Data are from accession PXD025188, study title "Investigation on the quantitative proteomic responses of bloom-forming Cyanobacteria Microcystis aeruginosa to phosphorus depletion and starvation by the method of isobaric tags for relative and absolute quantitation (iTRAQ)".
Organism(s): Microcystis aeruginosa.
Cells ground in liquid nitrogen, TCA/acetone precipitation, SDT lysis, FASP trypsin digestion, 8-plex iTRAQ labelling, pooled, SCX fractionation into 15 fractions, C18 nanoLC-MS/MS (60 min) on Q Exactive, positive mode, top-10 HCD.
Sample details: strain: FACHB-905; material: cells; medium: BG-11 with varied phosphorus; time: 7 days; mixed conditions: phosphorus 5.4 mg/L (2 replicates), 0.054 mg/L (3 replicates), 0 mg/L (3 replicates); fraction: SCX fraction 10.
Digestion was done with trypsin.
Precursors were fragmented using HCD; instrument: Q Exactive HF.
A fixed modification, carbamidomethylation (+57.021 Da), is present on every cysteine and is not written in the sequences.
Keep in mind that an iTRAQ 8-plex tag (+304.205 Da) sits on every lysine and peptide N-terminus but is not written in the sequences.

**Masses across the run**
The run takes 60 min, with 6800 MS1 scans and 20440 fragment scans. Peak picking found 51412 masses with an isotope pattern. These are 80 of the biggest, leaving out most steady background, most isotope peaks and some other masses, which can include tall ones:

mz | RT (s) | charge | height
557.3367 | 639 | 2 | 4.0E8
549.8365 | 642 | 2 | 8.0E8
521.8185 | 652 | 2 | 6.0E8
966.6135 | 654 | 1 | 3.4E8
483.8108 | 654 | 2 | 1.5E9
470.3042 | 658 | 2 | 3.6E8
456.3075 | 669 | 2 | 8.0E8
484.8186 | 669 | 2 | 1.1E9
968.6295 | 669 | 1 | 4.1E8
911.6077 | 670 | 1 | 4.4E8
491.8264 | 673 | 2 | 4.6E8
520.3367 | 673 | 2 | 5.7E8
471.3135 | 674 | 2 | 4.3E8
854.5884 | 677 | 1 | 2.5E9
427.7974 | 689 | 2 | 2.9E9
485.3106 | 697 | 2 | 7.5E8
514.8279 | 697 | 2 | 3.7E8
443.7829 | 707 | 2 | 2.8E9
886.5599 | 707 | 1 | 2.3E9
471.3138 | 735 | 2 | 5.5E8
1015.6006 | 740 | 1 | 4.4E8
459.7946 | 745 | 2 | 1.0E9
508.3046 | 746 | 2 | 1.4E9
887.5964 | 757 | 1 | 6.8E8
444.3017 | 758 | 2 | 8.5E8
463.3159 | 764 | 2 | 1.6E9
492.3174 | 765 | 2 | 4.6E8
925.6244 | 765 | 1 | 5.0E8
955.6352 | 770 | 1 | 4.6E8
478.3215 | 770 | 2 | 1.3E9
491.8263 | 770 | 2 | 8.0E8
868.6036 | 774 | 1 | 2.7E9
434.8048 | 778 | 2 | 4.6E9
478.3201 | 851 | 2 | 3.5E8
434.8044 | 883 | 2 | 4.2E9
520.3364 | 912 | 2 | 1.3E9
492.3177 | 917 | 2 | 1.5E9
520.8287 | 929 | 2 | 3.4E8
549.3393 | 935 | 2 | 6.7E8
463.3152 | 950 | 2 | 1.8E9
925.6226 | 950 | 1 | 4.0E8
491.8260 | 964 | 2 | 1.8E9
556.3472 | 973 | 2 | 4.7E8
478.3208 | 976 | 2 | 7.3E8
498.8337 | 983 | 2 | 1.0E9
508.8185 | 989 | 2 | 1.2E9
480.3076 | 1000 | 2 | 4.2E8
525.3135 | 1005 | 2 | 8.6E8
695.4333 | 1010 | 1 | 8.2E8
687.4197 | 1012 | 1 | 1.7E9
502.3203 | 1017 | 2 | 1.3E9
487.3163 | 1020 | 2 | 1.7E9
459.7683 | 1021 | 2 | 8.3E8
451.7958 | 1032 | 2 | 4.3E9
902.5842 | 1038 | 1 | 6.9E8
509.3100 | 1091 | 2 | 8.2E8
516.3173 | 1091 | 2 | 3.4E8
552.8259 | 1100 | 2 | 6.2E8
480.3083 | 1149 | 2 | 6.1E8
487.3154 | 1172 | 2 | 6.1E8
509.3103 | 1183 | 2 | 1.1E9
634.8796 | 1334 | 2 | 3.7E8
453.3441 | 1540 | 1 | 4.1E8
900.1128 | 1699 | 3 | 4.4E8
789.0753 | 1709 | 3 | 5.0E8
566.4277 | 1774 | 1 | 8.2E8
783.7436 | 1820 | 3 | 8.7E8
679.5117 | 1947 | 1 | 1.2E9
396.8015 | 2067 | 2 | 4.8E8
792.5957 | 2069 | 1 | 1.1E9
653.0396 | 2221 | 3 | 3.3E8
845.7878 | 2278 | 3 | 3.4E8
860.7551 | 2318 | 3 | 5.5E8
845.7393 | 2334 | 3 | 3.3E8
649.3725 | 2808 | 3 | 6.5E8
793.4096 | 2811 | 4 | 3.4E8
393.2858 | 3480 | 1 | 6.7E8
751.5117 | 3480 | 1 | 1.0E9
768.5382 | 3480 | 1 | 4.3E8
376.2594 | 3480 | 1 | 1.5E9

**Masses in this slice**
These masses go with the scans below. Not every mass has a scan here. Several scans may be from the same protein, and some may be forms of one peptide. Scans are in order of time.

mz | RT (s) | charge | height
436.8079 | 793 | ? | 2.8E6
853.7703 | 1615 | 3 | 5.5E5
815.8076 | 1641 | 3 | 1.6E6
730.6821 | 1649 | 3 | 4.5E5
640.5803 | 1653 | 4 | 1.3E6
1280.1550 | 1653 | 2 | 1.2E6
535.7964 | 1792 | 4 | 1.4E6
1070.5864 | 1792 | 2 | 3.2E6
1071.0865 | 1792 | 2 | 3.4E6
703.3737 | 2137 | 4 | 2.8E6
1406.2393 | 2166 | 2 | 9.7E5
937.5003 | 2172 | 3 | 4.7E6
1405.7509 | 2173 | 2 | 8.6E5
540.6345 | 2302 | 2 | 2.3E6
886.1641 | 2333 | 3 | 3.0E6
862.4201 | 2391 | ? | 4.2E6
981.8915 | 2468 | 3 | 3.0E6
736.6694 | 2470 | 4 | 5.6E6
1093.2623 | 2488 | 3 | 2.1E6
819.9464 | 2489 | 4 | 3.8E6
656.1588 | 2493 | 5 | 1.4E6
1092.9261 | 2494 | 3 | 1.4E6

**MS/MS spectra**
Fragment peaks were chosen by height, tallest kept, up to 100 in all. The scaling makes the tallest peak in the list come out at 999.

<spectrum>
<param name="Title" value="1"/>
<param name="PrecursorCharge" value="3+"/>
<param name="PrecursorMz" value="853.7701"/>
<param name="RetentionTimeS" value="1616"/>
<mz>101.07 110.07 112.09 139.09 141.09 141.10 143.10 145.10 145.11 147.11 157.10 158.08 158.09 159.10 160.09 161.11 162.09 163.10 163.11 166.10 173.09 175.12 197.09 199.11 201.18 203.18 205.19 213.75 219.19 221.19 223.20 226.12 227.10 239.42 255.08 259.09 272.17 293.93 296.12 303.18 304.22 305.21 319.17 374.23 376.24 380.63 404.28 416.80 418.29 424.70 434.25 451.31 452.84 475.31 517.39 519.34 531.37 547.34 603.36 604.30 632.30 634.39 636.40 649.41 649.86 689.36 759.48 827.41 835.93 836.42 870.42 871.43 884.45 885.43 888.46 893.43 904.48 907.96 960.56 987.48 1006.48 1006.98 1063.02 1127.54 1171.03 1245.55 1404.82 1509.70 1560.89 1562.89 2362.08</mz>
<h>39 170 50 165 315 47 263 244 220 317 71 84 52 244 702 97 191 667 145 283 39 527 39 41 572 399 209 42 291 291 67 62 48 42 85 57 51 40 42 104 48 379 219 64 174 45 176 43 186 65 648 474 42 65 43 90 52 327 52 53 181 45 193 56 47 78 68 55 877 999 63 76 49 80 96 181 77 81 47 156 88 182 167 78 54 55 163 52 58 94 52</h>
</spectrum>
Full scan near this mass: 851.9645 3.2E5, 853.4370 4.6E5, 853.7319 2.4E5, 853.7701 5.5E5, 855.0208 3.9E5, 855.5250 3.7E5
Explained peaks:
mz,ion
175.12,y1
319.17,y3
160.09,y3 2+
632.30,y6
987.48,y10
1245.55,y12
835.93,y16 2+
893.43,y17 2+
1006.48,y19 2+
1063.02,y20 2+
434.25,b1
547.34,b2
888.46,b5
158.09,y1-NH3
827.41,y16-NH3 2+
884.45,y17-H2O 2+
519.34,a2
112.09,imm(R-NH3)
836.42,y16 2+ isotope
1006.98,y19 2+ isotope
Sequences that fit:
1. ELPEDGVIREEGANIPSQ[+0.9840]SGR at M+1 [30%]
Source protein: Histidinol-phosphatase (MAE_61680, B0JKD6), if the peptide is right

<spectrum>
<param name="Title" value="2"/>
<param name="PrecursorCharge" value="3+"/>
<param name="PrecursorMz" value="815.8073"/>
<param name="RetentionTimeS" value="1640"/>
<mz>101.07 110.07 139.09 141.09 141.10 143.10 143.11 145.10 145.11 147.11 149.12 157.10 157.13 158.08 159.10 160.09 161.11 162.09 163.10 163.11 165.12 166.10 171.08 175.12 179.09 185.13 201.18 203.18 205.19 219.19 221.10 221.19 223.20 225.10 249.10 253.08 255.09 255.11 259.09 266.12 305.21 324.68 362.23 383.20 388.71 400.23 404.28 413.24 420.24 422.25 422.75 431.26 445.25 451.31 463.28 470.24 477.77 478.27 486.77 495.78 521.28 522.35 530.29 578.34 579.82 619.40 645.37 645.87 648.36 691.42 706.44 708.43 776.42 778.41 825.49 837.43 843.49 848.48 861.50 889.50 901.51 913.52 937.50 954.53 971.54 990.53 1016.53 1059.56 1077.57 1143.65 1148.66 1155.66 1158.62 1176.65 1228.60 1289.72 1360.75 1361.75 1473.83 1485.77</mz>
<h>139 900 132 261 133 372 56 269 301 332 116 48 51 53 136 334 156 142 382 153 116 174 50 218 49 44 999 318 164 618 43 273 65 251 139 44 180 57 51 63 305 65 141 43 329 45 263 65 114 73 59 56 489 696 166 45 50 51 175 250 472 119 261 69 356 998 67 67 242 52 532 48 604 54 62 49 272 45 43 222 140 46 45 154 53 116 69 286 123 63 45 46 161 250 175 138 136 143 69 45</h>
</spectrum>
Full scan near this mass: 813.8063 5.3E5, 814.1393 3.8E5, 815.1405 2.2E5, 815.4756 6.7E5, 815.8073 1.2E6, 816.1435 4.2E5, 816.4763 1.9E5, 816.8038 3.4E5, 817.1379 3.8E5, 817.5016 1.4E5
Explained peaks:
mz,ion
451.31,y1
522.35,y2
619.40,y3
706.44,y4
843.49,y5
422.25,y5 2+
971.54,y6
1155.66,y8
578.34,y8 2+
362.23,b1
463.28,b2
648.36,b4
776.42,b5
889.50,b6
990.53,b7
1077.57,b8
1176.65,b9
1289.72,b10
1360.75,b11
1473.83,b12
913.52,b15 2+
825.49,y5-H2O
413.24,y5-H2O 2+
954.53,y6-NH3
477.77,y6-NH3 2+
1059.56,b8-H2O
1158.62,b9-H2O
861.50,a6
1148.66,a9
101.07,imm(Q)
110.07,imm(H)
305.21,cleaved tag
1361.75,b11 isotope
Sequences that fit:
1. GTGQQITSVIAIQHSPAK at M+1 [99%]
Source protein: FAD-dependent oxidoreductase (MAE_38540, B0JPV2)

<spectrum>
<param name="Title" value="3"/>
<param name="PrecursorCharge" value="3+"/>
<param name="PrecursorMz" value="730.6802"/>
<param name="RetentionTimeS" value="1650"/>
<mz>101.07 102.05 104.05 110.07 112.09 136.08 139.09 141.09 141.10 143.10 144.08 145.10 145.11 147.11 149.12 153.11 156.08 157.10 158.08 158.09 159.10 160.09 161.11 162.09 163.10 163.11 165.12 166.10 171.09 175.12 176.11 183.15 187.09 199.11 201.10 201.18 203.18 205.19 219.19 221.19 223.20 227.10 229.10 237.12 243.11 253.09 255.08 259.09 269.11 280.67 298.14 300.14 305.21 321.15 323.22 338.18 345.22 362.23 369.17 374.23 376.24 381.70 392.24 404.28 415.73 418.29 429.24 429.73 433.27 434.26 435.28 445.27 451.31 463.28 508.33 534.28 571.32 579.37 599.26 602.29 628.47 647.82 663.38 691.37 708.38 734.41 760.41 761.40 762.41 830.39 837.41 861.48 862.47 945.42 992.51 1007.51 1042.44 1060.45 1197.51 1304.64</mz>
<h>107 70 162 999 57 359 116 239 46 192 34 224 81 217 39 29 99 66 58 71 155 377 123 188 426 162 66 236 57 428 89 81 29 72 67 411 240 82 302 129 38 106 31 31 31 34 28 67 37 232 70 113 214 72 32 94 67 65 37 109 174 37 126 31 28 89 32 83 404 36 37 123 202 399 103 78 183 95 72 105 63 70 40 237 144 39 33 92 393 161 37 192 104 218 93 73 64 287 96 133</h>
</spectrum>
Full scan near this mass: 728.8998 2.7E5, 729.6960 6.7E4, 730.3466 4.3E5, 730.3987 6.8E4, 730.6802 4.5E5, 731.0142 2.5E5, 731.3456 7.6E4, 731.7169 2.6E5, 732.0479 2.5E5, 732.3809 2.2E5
Explained peaks:
mz,ion
175.12,y1
338.18,y2
602.29,y4
830.39,y6
945.42,y7
1060.45,y8
1197.51,y9
599.26,y9 2+
392.24,b1
463.28,b2
691.37,b4
762.41,b5
861.48,b6
992.51,b7
158.09,y1-NH3
321.15,y2-NH3
1042.44,y8-H2O
445.27,b2-H2O
435.28,a2
663.38,a4
734.41,a5
300.14,int. APM
102.05,imm(E)
104.05,imm(M)
110.07,imm(H)
112.09,imm(R-NH3)
136.08,imm(Y)
305.21,cleaved tag
Sequences that fit:
1. SAPMAVMHN[+0.9840]DVEYTYR at M+1 [90%]
Source protein: Xaa-Pro aminopeptidase (MAE_13250, B0JTV9)

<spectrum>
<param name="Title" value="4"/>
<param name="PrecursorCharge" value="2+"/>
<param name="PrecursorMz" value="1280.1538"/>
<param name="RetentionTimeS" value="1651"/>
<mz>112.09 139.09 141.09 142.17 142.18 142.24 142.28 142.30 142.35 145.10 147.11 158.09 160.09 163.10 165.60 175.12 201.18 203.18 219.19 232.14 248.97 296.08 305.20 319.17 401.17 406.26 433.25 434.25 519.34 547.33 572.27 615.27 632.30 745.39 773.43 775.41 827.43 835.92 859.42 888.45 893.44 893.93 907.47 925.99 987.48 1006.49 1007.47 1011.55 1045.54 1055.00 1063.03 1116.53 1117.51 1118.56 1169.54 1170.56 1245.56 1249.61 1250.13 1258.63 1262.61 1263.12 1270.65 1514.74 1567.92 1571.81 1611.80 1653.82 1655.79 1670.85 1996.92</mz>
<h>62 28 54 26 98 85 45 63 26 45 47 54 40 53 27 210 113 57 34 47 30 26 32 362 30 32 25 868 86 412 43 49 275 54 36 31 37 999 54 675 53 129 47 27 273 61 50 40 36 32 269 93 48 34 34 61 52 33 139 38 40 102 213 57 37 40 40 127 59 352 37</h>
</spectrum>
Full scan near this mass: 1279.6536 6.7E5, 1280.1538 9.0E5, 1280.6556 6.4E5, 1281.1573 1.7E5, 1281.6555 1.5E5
Explained peaks:
mz,ion
175.12,y1
232.14,y2
319.17,y3
632.30,y6
745.39,y7
859.42,y8
987.48,y10
1116.53,y11
1245.56,y12
1514.74,y14
1670.85,y16
835.92,y16 2+
893.44,y17 2+
1006.49,y19 2+
1063.03,y20 2+
434.25,b1
547.33,b2
773.43,b4
888.45,b5
1571.81,b11
907.47,b14 2+
158.09,y1-NH3
615.27,y6-NH3
1653.82,y16-NH3
1611.80,b12-NH3
406.26,a1
519.34,a2
1270.65,p-H2O 2+
401.17,int. EDGV
112.09,imm(R-NH3)
Sequences that fit:
1. ELPEDGVIREEGANIPSQ[+0.9840]SGR at M+1 [90%]
Source protein: Histidinol-phosphatase (MAE_61680, B0JKD6)

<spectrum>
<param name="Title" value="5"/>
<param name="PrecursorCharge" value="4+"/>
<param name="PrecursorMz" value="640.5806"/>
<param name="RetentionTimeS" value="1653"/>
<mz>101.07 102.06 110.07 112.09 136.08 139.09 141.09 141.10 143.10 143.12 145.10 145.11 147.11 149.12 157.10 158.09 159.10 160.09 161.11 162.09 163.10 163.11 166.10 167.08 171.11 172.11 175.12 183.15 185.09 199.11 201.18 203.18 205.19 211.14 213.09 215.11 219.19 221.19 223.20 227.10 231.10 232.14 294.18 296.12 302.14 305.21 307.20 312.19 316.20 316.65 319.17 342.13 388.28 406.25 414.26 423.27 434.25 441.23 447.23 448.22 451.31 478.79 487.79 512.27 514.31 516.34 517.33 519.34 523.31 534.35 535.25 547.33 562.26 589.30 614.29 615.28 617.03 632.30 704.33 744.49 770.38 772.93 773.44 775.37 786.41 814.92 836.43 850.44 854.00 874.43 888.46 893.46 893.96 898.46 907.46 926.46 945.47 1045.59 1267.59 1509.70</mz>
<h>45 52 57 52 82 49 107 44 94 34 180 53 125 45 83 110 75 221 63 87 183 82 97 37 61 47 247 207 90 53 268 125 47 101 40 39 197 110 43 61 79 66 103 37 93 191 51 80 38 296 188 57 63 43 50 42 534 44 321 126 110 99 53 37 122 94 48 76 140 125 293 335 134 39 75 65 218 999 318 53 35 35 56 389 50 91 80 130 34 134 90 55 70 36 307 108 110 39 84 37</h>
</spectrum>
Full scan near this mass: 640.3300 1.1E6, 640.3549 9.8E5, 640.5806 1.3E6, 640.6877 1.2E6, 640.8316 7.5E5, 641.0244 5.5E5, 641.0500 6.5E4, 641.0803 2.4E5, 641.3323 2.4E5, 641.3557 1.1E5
Explained peaks:
mz,ion
175.12,y1
232.14,y2
319.17,y3
160.09,y3 2+
448.22,y4
535.25,y5
632.30,y6
316.65,y6 2+
434.25,b1
547.33,b2
773.44,b4
888.46,b5
945.47,b6
786.41,b11 2+
814.92,b12 2+
850.44,b13 2+
907.46,b14 2+
158.09,y1-NH3
215.11,y2-NH3
614.29,y6-H2O
898.46,b14-H2O 2+
406.25,a1
519.34,a2
342.13,int. PED
102.06,imm(E)
112.09,imm(R-NH3)
305.21,cleaved tag
Sequences that fit:
1. ELPEDGVIREEGANIPSQ[+0.9840]SGR at M+1 [90%]
Source protein: Histidinol-phosphatase (MAE_61680, B0JKD6)

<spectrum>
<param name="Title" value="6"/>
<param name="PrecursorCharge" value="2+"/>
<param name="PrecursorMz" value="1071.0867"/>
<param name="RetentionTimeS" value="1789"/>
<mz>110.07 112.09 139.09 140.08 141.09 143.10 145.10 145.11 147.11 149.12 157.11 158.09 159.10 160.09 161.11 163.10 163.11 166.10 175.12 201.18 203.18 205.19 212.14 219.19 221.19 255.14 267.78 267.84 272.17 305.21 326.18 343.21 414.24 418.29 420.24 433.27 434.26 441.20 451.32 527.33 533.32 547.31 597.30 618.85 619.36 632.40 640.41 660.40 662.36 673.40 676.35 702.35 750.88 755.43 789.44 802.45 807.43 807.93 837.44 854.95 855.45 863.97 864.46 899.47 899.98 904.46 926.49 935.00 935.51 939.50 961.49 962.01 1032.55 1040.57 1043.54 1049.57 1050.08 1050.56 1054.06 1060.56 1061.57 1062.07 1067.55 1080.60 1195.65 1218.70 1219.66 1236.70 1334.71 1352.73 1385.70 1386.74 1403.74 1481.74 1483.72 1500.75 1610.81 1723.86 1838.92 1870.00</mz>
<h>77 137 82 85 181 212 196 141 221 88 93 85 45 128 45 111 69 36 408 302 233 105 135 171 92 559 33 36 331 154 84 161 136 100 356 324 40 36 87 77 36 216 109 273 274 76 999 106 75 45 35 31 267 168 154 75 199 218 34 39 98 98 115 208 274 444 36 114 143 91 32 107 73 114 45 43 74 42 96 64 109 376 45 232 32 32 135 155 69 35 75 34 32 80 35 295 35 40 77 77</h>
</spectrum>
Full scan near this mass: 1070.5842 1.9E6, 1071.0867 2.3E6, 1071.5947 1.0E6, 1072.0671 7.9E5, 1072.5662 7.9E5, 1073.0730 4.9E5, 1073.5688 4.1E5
Explained peaks:
mz,ion
175.12,y1
272.17,y2
343.21,y3
414.24,y4
527.33,y5
640.41,y6
755.43,y7
1080.60,y10
1236.70,y11
618.85,y11 2+
433.27,b1
547.31,b2
660.40,b3
789.44,b4
904.46,b5
1060.56,b6
1500.75,b10
750.88,b10 2+
807.43,b11 2+
863.97,b12 2+
899.47,b13 2+
935.00,b14 2+
157.11,y1-H2O
158.09,y1-NH3
255.14,y2-NH3
326.18,y3-NH3
1218.70,y11-H2O
1219.66,y11-NH3
1334.71,y12-NH3
1043.54,b6-NH3
1483.72,b10-NH3
854.95,b12-H2O 2+
855.45,b12-NH3 2+
926.49,b14-NH3 2+
632.40,a3
1061.57,p-H2O 2+
1062.07,p-NH3 2+
441.20,int. PVED
112.09,imm(R-NH3)
619.36,y11 2+ isotope
807.93,b11 2+ isotope
899.98,b13 2+ isotope
Sequences that fit:
1. QNLEDRPVEDLIAAPR at M+1 [99%]
Source protein: L-glutamate gamma-semialdehyde dehydrogenase (putA, B0JY14)

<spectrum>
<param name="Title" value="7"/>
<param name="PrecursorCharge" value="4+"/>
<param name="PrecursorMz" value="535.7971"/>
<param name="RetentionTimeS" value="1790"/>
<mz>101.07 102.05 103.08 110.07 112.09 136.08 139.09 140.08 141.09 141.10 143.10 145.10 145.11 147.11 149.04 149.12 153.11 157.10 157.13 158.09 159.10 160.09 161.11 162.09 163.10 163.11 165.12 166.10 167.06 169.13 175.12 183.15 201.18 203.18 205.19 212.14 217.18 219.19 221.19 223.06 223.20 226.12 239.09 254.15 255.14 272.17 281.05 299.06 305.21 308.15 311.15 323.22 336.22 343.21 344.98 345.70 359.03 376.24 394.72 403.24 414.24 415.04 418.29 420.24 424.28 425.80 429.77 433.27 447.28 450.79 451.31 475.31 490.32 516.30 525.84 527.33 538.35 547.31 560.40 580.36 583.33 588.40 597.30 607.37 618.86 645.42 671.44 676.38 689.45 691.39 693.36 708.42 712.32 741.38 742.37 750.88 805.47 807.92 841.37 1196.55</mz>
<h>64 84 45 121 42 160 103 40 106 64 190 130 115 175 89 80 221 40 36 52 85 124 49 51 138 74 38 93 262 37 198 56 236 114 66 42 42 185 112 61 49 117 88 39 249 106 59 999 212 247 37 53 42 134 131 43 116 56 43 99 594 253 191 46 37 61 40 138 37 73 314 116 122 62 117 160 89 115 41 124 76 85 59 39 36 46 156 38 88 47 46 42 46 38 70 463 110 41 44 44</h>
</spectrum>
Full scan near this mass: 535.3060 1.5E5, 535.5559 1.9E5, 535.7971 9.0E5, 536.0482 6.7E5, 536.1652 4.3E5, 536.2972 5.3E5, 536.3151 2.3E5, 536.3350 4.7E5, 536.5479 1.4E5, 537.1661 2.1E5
Explained peaks:
mz,ion
175.12,y1
272.17,y2
343.21,y3
414.24,y4
527.33,y5
618.86,y11 2+
676.38,y12 2+
433.27,b1
547.31,b2
693.36,b9 2+
750.88,b10 2+
158.09,y1-NH3
255.14,y2-NH3
742.37,b10-NH3 2+
101.07,imm(Q)
102.05,imm(E)
112.09,imm(R-NH3)
Sequences that fit:
1. QNLEDRPVEDLIAAPR [99%]
Source protein: L-glutamate gamma-semialdehyde dehydrogenase (putA, B0JY14)

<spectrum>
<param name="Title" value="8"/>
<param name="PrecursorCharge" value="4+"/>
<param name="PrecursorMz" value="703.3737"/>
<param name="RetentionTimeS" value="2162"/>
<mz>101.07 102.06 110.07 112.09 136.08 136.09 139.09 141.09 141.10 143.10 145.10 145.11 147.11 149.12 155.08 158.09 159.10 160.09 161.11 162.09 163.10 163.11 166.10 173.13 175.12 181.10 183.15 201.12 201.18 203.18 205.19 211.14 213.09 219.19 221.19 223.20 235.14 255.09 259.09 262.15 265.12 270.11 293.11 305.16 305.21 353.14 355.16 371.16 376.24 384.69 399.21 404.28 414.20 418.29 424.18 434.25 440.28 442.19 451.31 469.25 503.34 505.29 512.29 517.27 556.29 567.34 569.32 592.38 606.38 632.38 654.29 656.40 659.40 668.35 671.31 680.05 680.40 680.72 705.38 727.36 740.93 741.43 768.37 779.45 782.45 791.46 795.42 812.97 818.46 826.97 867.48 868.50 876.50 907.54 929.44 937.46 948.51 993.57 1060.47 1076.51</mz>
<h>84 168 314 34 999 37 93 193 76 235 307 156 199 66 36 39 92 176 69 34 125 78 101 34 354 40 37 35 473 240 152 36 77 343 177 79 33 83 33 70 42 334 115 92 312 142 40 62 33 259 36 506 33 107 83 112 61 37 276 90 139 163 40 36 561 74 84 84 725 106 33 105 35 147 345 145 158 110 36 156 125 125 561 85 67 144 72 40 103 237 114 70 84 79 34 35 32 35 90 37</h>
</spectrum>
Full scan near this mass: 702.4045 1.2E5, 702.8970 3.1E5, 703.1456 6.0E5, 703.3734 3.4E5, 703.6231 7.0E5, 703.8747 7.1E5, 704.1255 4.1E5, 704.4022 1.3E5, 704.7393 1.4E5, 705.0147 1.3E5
Explained peaks:
mz,ion
175.12,y1
469.25,y3
556.29,y4
404.28,b1
503.34,b2
632.38,b3
779.45,b4
606.38,b5 2+
740.93,b8 2+
791.46,b9 2+
826.97,b10 2+
876.50,b11 2+
158.09,y1-NH3
305.16,y2-NH3
782.45,b9-H2O 2+
818.46,b10-NH3 2+
270.11,int. PGD
371.16,int. PGDT
442.19,int. PGDTA
102.06,imm(E)
112.09,imm(R-NH3)
136.08,imm(Y)
305.21,cleaved tag
741.43,b8 2+ isotope
Sequences that fit:
1. VVEFKPGDTAVYEPNSFFR [99%]
Source protein: Extracellular solute-binding protein (MAE_25130, B0JHI3)

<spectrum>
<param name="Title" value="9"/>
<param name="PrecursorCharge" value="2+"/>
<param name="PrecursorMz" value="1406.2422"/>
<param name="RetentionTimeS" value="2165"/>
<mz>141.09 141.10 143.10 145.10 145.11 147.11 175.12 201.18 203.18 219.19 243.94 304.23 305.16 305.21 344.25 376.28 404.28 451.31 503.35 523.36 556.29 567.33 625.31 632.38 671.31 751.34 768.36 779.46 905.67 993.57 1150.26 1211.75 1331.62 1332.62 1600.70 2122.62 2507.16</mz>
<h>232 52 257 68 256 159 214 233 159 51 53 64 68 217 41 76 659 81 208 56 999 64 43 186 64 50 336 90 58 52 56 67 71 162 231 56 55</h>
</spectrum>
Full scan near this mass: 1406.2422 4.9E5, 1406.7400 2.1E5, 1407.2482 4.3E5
Relative to scan 8, this peptide measures about 1.00 Da heavier. Recurring here: that scan's b1, b2, b3, b4, y1 and y4.
Explained peaks:
mz,ion
175.12,y1
556.29,y4
671.31,y5
768.36,y6
1331.62,y11
1600.70,y14
404.28,b1
503.35,b2
632.38,b3
779.46,b4
1211.75,b5
305.16,y2-NH3
751.34,y6-NH3
376.28,a1
305.21,cleaved tag
Sequences that fit:
1. VVEFKPGDTAVYEPN[+0.9840]SFFR [99%]
Source protein: Extracellular solute-binding protein (MAE_25130, B0JHI3)

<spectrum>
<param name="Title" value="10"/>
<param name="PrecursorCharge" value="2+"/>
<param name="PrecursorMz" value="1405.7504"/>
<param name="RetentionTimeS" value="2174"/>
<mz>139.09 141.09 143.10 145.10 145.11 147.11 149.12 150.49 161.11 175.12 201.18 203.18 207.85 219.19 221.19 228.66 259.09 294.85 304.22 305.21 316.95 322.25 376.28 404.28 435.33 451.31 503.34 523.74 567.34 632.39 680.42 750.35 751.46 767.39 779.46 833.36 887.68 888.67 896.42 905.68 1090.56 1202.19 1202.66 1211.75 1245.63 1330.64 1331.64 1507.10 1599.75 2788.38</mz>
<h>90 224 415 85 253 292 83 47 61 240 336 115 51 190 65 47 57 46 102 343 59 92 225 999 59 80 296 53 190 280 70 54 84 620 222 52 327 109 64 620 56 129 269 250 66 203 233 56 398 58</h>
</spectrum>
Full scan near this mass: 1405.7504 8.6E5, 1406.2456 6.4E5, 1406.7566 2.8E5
The same neutral mass as scan 8, in a different charge state and at about the same time. Recurring here: that scan's b1, b2, b3, b4 and y1.
Explained peaks:
mz,ion
175.12,y1
767.39,y6
896.42,y7
1330.64,y11
1599.75,y14
404.28,b1
503.34,b2
632.39,b3
779.46,b4
1211.75,b5
750.35,y6-NH3
376.28,a1
751.46,a4
305.21,cleaved tag
1331.64,y11 isotope
Sequences that fit:
1. VVEFKPGDTAVYEPNSFFR [99%]
Source protein: Extracellular solute-binding protein (MAE_25130, B0JHI3)

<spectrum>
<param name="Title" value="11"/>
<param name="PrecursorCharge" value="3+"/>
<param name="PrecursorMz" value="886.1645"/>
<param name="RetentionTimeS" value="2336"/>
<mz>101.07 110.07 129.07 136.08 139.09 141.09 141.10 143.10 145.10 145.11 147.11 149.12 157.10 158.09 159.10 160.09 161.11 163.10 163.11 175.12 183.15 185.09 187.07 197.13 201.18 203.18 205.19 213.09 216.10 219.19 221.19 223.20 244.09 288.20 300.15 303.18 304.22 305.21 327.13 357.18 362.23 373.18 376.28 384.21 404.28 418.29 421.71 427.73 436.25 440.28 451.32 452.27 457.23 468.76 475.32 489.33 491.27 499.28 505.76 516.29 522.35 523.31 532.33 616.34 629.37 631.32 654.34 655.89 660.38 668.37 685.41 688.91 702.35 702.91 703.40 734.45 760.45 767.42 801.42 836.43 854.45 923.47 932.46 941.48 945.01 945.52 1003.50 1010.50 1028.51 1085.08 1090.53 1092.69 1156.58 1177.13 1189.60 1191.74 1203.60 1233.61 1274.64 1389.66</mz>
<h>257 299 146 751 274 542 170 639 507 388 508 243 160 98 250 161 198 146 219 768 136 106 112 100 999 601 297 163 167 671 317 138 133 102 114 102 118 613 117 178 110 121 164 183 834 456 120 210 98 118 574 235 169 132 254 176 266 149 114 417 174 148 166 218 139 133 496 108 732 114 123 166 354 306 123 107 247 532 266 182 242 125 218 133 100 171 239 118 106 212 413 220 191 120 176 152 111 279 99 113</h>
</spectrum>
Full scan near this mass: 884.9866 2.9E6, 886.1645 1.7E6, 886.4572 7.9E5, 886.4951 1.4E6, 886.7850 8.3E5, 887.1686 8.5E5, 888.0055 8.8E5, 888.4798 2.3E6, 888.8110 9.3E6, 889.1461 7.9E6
Explained peaks:
mz,ion
175.12,y1
288.20,y2
660.38,y5
1092.69,y6
1191.74,y7
734.45,y9 2+
404.28,b1
475.32,b2
532.33,b3
760.45,b5
1189.60,b10
158.09,y1-NH3
376.28,a1
101.07,imm(Q)
136.08,imm(Y)
305.21,cleaved tag
Sequences that fit:
1. VAGLDAGADDYLVKPFQLR [99%]
Source protein: Two-component response regulator (MAE_28290, B0JJK9)

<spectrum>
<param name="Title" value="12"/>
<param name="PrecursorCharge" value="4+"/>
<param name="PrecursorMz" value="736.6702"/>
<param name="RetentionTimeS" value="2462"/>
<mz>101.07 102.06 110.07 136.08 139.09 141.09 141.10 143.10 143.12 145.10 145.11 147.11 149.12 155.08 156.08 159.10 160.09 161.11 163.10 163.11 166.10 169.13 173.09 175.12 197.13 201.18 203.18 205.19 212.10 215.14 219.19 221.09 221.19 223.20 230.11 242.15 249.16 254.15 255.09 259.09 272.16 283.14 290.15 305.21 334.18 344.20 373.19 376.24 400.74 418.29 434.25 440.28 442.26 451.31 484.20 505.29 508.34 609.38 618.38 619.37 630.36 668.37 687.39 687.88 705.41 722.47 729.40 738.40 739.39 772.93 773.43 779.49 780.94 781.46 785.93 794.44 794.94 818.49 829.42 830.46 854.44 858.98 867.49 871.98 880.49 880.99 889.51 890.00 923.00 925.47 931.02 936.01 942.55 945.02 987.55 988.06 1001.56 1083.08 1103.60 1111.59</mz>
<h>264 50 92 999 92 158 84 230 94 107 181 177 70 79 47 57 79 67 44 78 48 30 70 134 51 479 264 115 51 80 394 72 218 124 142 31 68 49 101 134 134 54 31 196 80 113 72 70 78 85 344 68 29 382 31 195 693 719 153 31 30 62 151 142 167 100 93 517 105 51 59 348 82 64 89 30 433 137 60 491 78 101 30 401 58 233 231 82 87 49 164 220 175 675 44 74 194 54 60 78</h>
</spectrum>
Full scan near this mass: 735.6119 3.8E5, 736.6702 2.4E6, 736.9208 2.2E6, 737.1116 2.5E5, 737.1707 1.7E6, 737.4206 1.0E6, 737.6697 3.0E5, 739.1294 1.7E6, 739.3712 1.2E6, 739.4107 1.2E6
Explained peaks:
mz,ion
451.31,y1
508.34,y2
609.38,y3
722.47,y4
779.49,y5
942.55,y6
434.25,b1
505.29,b2
618.38,b3
705.41,b4
818.49,b5
630.36,b9 2+
687.88,b10 2+
738.40,b11 2+
794.94,b12 2+
830.46,b13 2+
880.99,b14 2+
945.02,b15 2+
1001.56,b16 2+
1083.08,b17 2+
1111.59,b18 2+
687.39,b4-H2O
729.40,b11-H2O 2+
785.93,b12-H2O 2+
871.98,b14-H2O 2+
936.01,b15-H2O 2+
155.08,int. AT-H2O
173.09,int. AT
197.13,int. TI-H2O
212.10,int. TQ-H2O
215.14,int. TI
221.09,int. YG
230.11,int. TQ
242.15,int. QL
254.15,int. ALS-H2O
272.16,int. ALS
334.18,int. LYG
101.07,imm(Q)
102.06,imm(E)
136.08,imm(Y)
305.21,cleaved tag
Sequences that fit:
1. EALSLAVDRDTIATQLYGITGK [99%]
Source protein: Extracellular solute-binding protein (MAE_25130, B0JHI3)

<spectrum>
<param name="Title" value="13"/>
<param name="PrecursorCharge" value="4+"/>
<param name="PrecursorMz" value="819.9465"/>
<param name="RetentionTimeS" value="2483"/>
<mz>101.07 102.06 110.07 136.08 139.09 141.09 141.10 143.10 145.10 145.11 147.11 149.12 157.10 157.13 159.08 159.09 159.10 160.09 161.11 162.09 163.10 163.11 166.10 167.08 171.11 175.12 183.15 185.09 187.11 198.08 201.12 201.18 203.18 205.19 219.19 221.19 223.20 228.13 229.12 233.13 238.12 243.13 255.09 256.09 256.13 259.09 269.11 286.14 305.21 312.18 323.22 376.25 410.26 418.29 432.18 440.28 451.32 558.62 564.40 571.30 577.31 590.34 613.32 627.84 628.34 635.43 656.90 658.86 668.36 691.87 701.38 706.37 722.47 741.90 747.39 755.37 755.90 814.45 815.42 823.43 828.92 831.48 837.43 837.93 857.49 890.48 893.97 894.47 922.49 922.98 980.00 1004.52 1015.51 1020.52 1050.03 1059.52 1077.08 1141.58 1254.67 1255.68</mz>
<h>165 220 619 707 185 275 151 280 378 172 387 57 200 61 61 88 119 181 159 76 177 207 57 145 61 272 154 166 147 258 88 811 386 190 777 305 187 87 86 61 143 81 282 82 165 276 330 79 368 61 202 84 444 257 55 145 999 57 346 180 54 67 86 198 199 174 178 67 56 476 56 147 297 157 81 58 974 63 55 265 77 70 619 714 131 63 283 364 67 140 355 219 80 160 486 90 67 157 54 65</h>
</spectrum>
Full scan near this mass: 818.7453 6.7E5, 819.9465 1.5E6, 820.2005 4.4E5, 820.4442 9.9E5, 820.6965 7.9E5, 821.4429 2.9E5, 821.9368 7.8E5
Explained peaks:
mz,ion
451.32,y1
564.40,y2
635.43,y3
722.47,y4
410.26,y5 2+
706.37,b4
890.48,b6
1004.52,b7
1141.58,b8
571.30,b8 2+
1254.67,b9
627.84,b9 2+
691.87,b10 2+
755.90,b11 2+
837.43,b12 2+
893.97,b13 2+
922.49,b14 2+
980.00,b15 2+
1015.51,b16 2+
747.39,b11-NH3 2+
828.92,b12-NH3 2+
1050.03,b17-H2O 2+
238.12,int. PSA-H2O
256.13,int. PSA
286.14,int. LGD
101.07,imm(Q)
102.06,imm(E)
110.07,imm(H)
136.08,imm(Y)
628.34,b9 2+ isotope
837.93,b12 2+ isotope
894.47,b13 2+ isotope
1255.68,b9 isotope
Sequences that fit:
1. SNAEIANHLQQYLGDASVELPSALK [99%]
Source protein: L-glutamate gamma-semialdehyde dehydrogenase (putA, B0JY14)

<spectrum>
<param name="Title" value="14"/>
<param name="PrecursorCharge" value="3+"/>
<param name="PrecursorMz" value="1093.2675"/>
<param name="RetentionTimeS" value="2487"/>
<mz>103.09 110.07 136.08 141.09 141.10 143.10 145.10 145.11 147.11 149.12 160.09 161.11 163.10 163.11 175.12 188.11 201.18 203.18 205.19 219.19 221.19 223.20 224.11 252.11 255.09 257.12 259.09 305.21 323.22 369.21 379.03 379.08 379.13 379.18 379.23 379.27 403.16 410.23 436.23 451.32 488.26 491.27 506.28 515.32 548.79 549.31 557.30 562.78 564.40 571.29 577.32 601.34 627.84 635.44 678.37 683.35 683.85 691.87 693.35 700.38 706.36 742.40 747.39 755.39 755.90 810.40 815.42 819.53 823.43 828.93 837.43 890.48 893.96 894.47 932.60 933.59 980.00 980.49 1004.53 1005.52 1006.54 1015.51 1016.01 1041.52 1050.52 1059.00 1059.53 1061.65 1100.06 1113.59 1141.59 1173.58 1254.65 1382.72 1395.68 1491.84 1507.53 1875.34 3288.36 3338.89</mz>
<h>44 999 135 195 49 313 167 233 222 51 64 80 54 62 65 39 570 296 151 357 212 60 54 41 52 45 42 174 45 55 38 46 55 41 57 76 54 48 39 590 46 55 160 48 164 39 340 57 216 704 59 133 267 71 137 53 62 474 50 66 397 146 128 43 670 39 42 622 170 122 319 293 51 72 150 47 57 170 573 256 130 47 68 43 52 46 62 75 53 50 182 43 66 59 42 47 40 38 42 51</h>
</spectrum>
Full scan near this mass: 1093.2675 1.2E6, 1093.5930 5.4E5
Explained peaks:
mz,ion
451.32,y1
564.40,y2
635.44,y3
819.53,y5
932.60,y6
1061.65,y7
506.28,b2
577.32,b3
706.36,b4
890.48,b6
1004.53,b7
1141.59,b8
571.29,b8 2+
1254.65,b9
627.84,b9 2+
1382.72,b10
691.87,b10 2+
755.90,b11 2+
837.43,b12 2+
893.96,b13 2+
980.00,b15 2+
1015.51,b16 2+
562.78,b8-NH3 2+
683.35,b10-NH3 2+
747.39,b11-NH3 2+
828.93,b12-NH3 2+
1050.52,b17-NH3 2+
1100.06,b18-NH3 2+
678.37,a4
1113.59,a8
224.11,int. NH-CO
252.11,int. NH
257.12,int. QQ
369.21,int. LPSA
436.23,int. IANH
110.07,imm(H)
136.08,imm(Y)
683.85,b10-NH3 2+ isotope
894.47,b13 2+ isotope
980.49,b15 2+ isotope
1016.01,b16 2+ isotope
Sequences that fit:
1. SNAEIANHLQQYLGDASVELPSALK at M+1 [99%]
Source protein: L-glutamate gamma-semialdehyde dehydrogenase (putA, B0JY14)

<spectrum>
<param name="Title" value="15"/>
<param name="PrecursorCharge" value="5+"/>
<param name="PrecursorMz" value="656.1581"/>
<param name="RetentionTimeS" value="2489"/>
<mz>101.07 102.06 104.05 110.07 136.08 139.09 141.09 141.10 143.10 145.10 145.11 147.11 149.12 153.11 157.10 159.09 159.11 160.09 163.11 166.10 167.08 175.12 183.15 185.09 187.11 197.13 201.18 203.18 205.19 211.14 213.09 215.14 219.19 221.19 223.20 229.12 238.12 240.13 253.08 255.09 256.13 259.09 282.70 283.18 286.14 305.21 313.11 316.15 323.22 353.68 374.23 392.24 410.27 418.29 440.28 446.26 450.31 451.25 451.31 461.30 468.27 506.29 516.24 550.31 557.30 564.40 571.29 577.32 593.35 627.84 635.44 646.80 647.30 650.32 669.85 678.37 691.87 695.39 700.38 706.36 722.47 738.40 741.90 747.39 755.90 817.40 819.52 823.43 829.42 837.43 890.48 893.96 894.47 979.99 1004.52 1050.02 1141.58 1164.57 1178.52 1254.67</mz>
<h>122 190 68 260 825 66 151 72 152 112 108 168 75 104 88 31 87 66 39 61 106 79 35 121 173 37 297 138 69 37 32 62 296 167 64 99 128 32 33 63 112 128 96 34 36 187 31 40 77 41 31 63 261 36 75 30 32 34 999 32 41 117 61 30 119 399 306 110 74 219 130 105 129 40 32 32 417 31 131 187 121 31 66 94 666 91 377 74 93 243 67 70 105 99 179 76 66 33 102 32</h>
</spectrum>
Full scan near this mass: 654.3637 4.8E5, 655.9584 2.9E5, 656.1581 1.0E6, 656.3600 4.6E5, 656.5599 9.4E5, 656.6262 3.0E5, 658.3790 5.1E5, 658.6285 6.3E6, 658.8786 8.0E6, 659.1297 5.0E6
The same neutral mass as scan 13, in a different charge state and at about the same time. The peaks in common include that scan's b12 2+, b13 2+, b15 2+, y1, y2, y3, y4 and y5 2+.
Explained peaks:
mz,ion
451.31,y1
564.40,y2
282.70,y2 2+
635.44,y3
722.47,y4
819.52,y5
410.27,y5 2+
392.24,b1
506.29,b2
577.32,b3
706.36,b4
890.48,b6
1004.52,b7
1141.58,b8
571.29,b8 2+
1254.67,b9
627.84,b9 2+
691.87,b10 2+
755.90,b11 2+
837.43,b12 2+
893.96,b13 2+
979.99,b15 2+
747.39,b11-NH3 2+
1050.02,b17-H2O 2+
1164.57,b19-NH3 2+
678.37,a4
157.10,int. PS-CO
159.11,int. SV-CO
167.08,int. PS-H2O
183.15,int. LP-CO
185.09,int. PS
187.11,int. SV
211.14,int. LP
229.12,int. VE
238.12,int. PSA-H2O
256.13,int. PSA
286.14,int. LGD
316.15,int. SVE
101.07,imm(Q)
102.06,imm(E)
110.07,imm(H)
136.08,imm(Y)
305.21,cleaved tag
Sequences that fit:
1. SNAEIANHLQQYLGDASVELPSALK [99%]
Source protein: L-glutamate gamma-semialdehyde dehydrogenase (putA, B0JY14)

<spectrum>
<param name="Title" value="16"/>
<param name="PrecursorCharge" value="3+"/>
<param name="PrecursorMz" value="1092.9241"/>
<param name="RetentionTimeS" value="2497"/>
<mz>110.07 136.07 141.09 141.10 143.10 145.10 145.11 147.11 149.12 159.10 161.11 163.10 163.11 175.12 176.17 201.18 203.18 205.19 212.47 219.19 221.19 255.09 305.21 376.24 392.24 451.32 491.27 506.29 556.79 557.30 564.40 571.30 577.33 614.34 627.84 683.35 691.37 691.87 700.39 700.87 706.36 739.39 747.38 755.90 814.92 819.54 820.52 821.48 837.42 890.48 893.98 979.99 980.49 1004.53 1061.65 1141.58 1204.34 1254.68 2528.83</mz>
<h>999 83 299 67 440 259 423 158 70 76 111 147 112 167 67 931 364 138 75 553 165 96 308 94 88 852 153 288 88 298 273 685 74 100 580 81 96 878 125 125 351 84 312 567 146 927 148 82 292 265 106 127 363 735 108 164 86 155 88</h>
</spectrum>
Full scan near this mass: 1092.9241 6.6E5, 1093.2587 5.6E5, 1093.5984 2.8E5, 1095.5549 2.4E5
The same neutral mass as scan 15, at another charge and at about the same time. Shared peaks include that scan's b10 2+, b11 2+, b12 2+, b13 2+, b15 2+, y1, y2 and y5.
Explained peaks:
mz,ion
451.32,y1
564.40,y2
819.54,y5
1061.65,y7
392.24,b1
506.29,b2
577.33,b3
706.36,b4
890.48,b6
1004.53,b7
1141.58,b8
571.30,b8 2+
1254.68,b9
627.84,b9 2+
691.87,b10 2+
755.90,b11 2+
837.42,b12 2+
893.98,b13 2+
979.99,b15 2+
683.35,b10-NH3 2+
747.38,b11-NH3 2+
110.07,imm(H)
136.07,imm(Y)
Sequences that fit:
1. SNAEIANHLQQYLGDASVELPSALK [99%]
Source protein: L-glutamate gamma-semialdehyde dehydrogenase (putA, B0JY14)

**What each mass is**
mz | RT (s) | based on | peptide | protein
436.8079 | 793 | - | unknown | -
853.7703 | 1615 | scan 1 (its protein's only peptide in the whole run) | ELPEDGVIREEGANIPSQ[+0.9840]SGR at M+1 (only a guess) | Histidinol-phosphatase (B0JKD6), if the peptide is right (rests on one peptide)
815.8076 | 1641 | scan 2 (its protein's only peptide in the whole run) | GTGQQITSVIAIQHSPAK at M+1 | FAD-dependent oxidoreductase (B0JPV2) (rests on one peptide)
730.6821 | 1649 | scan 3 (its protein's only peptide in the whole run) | SAPMAVMHN[+0.9840]DVEYTYR at M+1 | Xaa-Pro aminopeptidase (B0JTV9) (rests on one peptide)
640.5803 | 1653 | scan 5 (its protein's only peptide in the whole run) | ELPEDGVIREEGANIPSQ[+0.9840]SGR at M+1 | Histidinol-phosphatase (B0JKD6) (rests on one peptide)
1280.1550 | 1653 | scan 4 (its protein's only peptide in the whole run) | ELPEDGVIREEGANIPSQ[+0.9840]SGR at M+1 | Histidinol-phosphatase (B0JKD6) (rests on one peptide)
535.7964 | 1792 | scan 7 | QNLEDRPVEDLIAAPR | putA
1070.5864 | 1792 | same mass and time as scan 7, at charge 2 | QNLEDRPVEDLIAAPR | putA
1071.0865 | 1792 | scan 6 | QNLEDRPVEDLIAAPR at M+1 | putA
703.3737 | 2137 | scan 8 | VVEFKPGDTAVYEPNSFFR | Extracellular solute-binding protein (B0JHI3)
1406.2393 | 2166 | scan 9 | VVEFKPGDTAVYEPN[+0.9840]SFFR | Extracellular solute-binding protein (B0JHI3)
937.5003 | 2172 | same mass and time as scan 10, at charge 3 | VVEFKPGDTAVYEPNSFFR | Extracellular solute-binding protein (B0JHI3)
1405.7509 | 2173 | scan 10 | VVEFKPGDTAVYEPNSFFR | Extracellular solute-binding protein (B0JHI3)
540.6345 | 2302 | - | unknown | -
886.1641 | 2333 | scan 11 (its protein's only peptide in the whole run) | VAGLDAGADDYLVKPFQLR | Two-component response regulator (B0JJK9) (rests on one peptide)
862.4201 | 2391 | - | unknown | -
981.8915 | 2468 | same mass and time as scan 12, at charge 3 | EALSLAVDRDTIATQLYGITGK | Extracellular solute-binding protein (B0JHI3)
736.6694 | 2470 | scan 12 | EALSLAVDRDTIATQLYGITGK | Extracellular solute-binding protein (B0JHI3)
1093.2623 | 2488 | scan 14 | SNAEIANHLQQYLGDASVELPSALK at M+1 | putA
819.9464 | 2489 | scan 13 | SNAEIANHLQQYLGDASVELPSALK | putA
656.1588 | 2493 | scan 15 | SNAEIANHLQQYLGDASVELPSALK | putA
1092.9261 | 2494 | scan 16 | SNAEIANHLQQYLGDASVELPSALK | putA

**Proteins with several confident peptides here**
- Scans 6, 7, 13, 14, 15 and 16: 2 peptides of L-glutamate gamma-semialdehyde dehydrogenase (putA, B0JY14). These scans cover residues 72-96 and 442-457 of its 989 residues.
- Scans 8, 9, 10 and 12: 2 peptides of Extracellular solute-binding protein (MAE_25130, B0JHI3). These scans cover residues 215-233 and 332-353 of its 577 residues.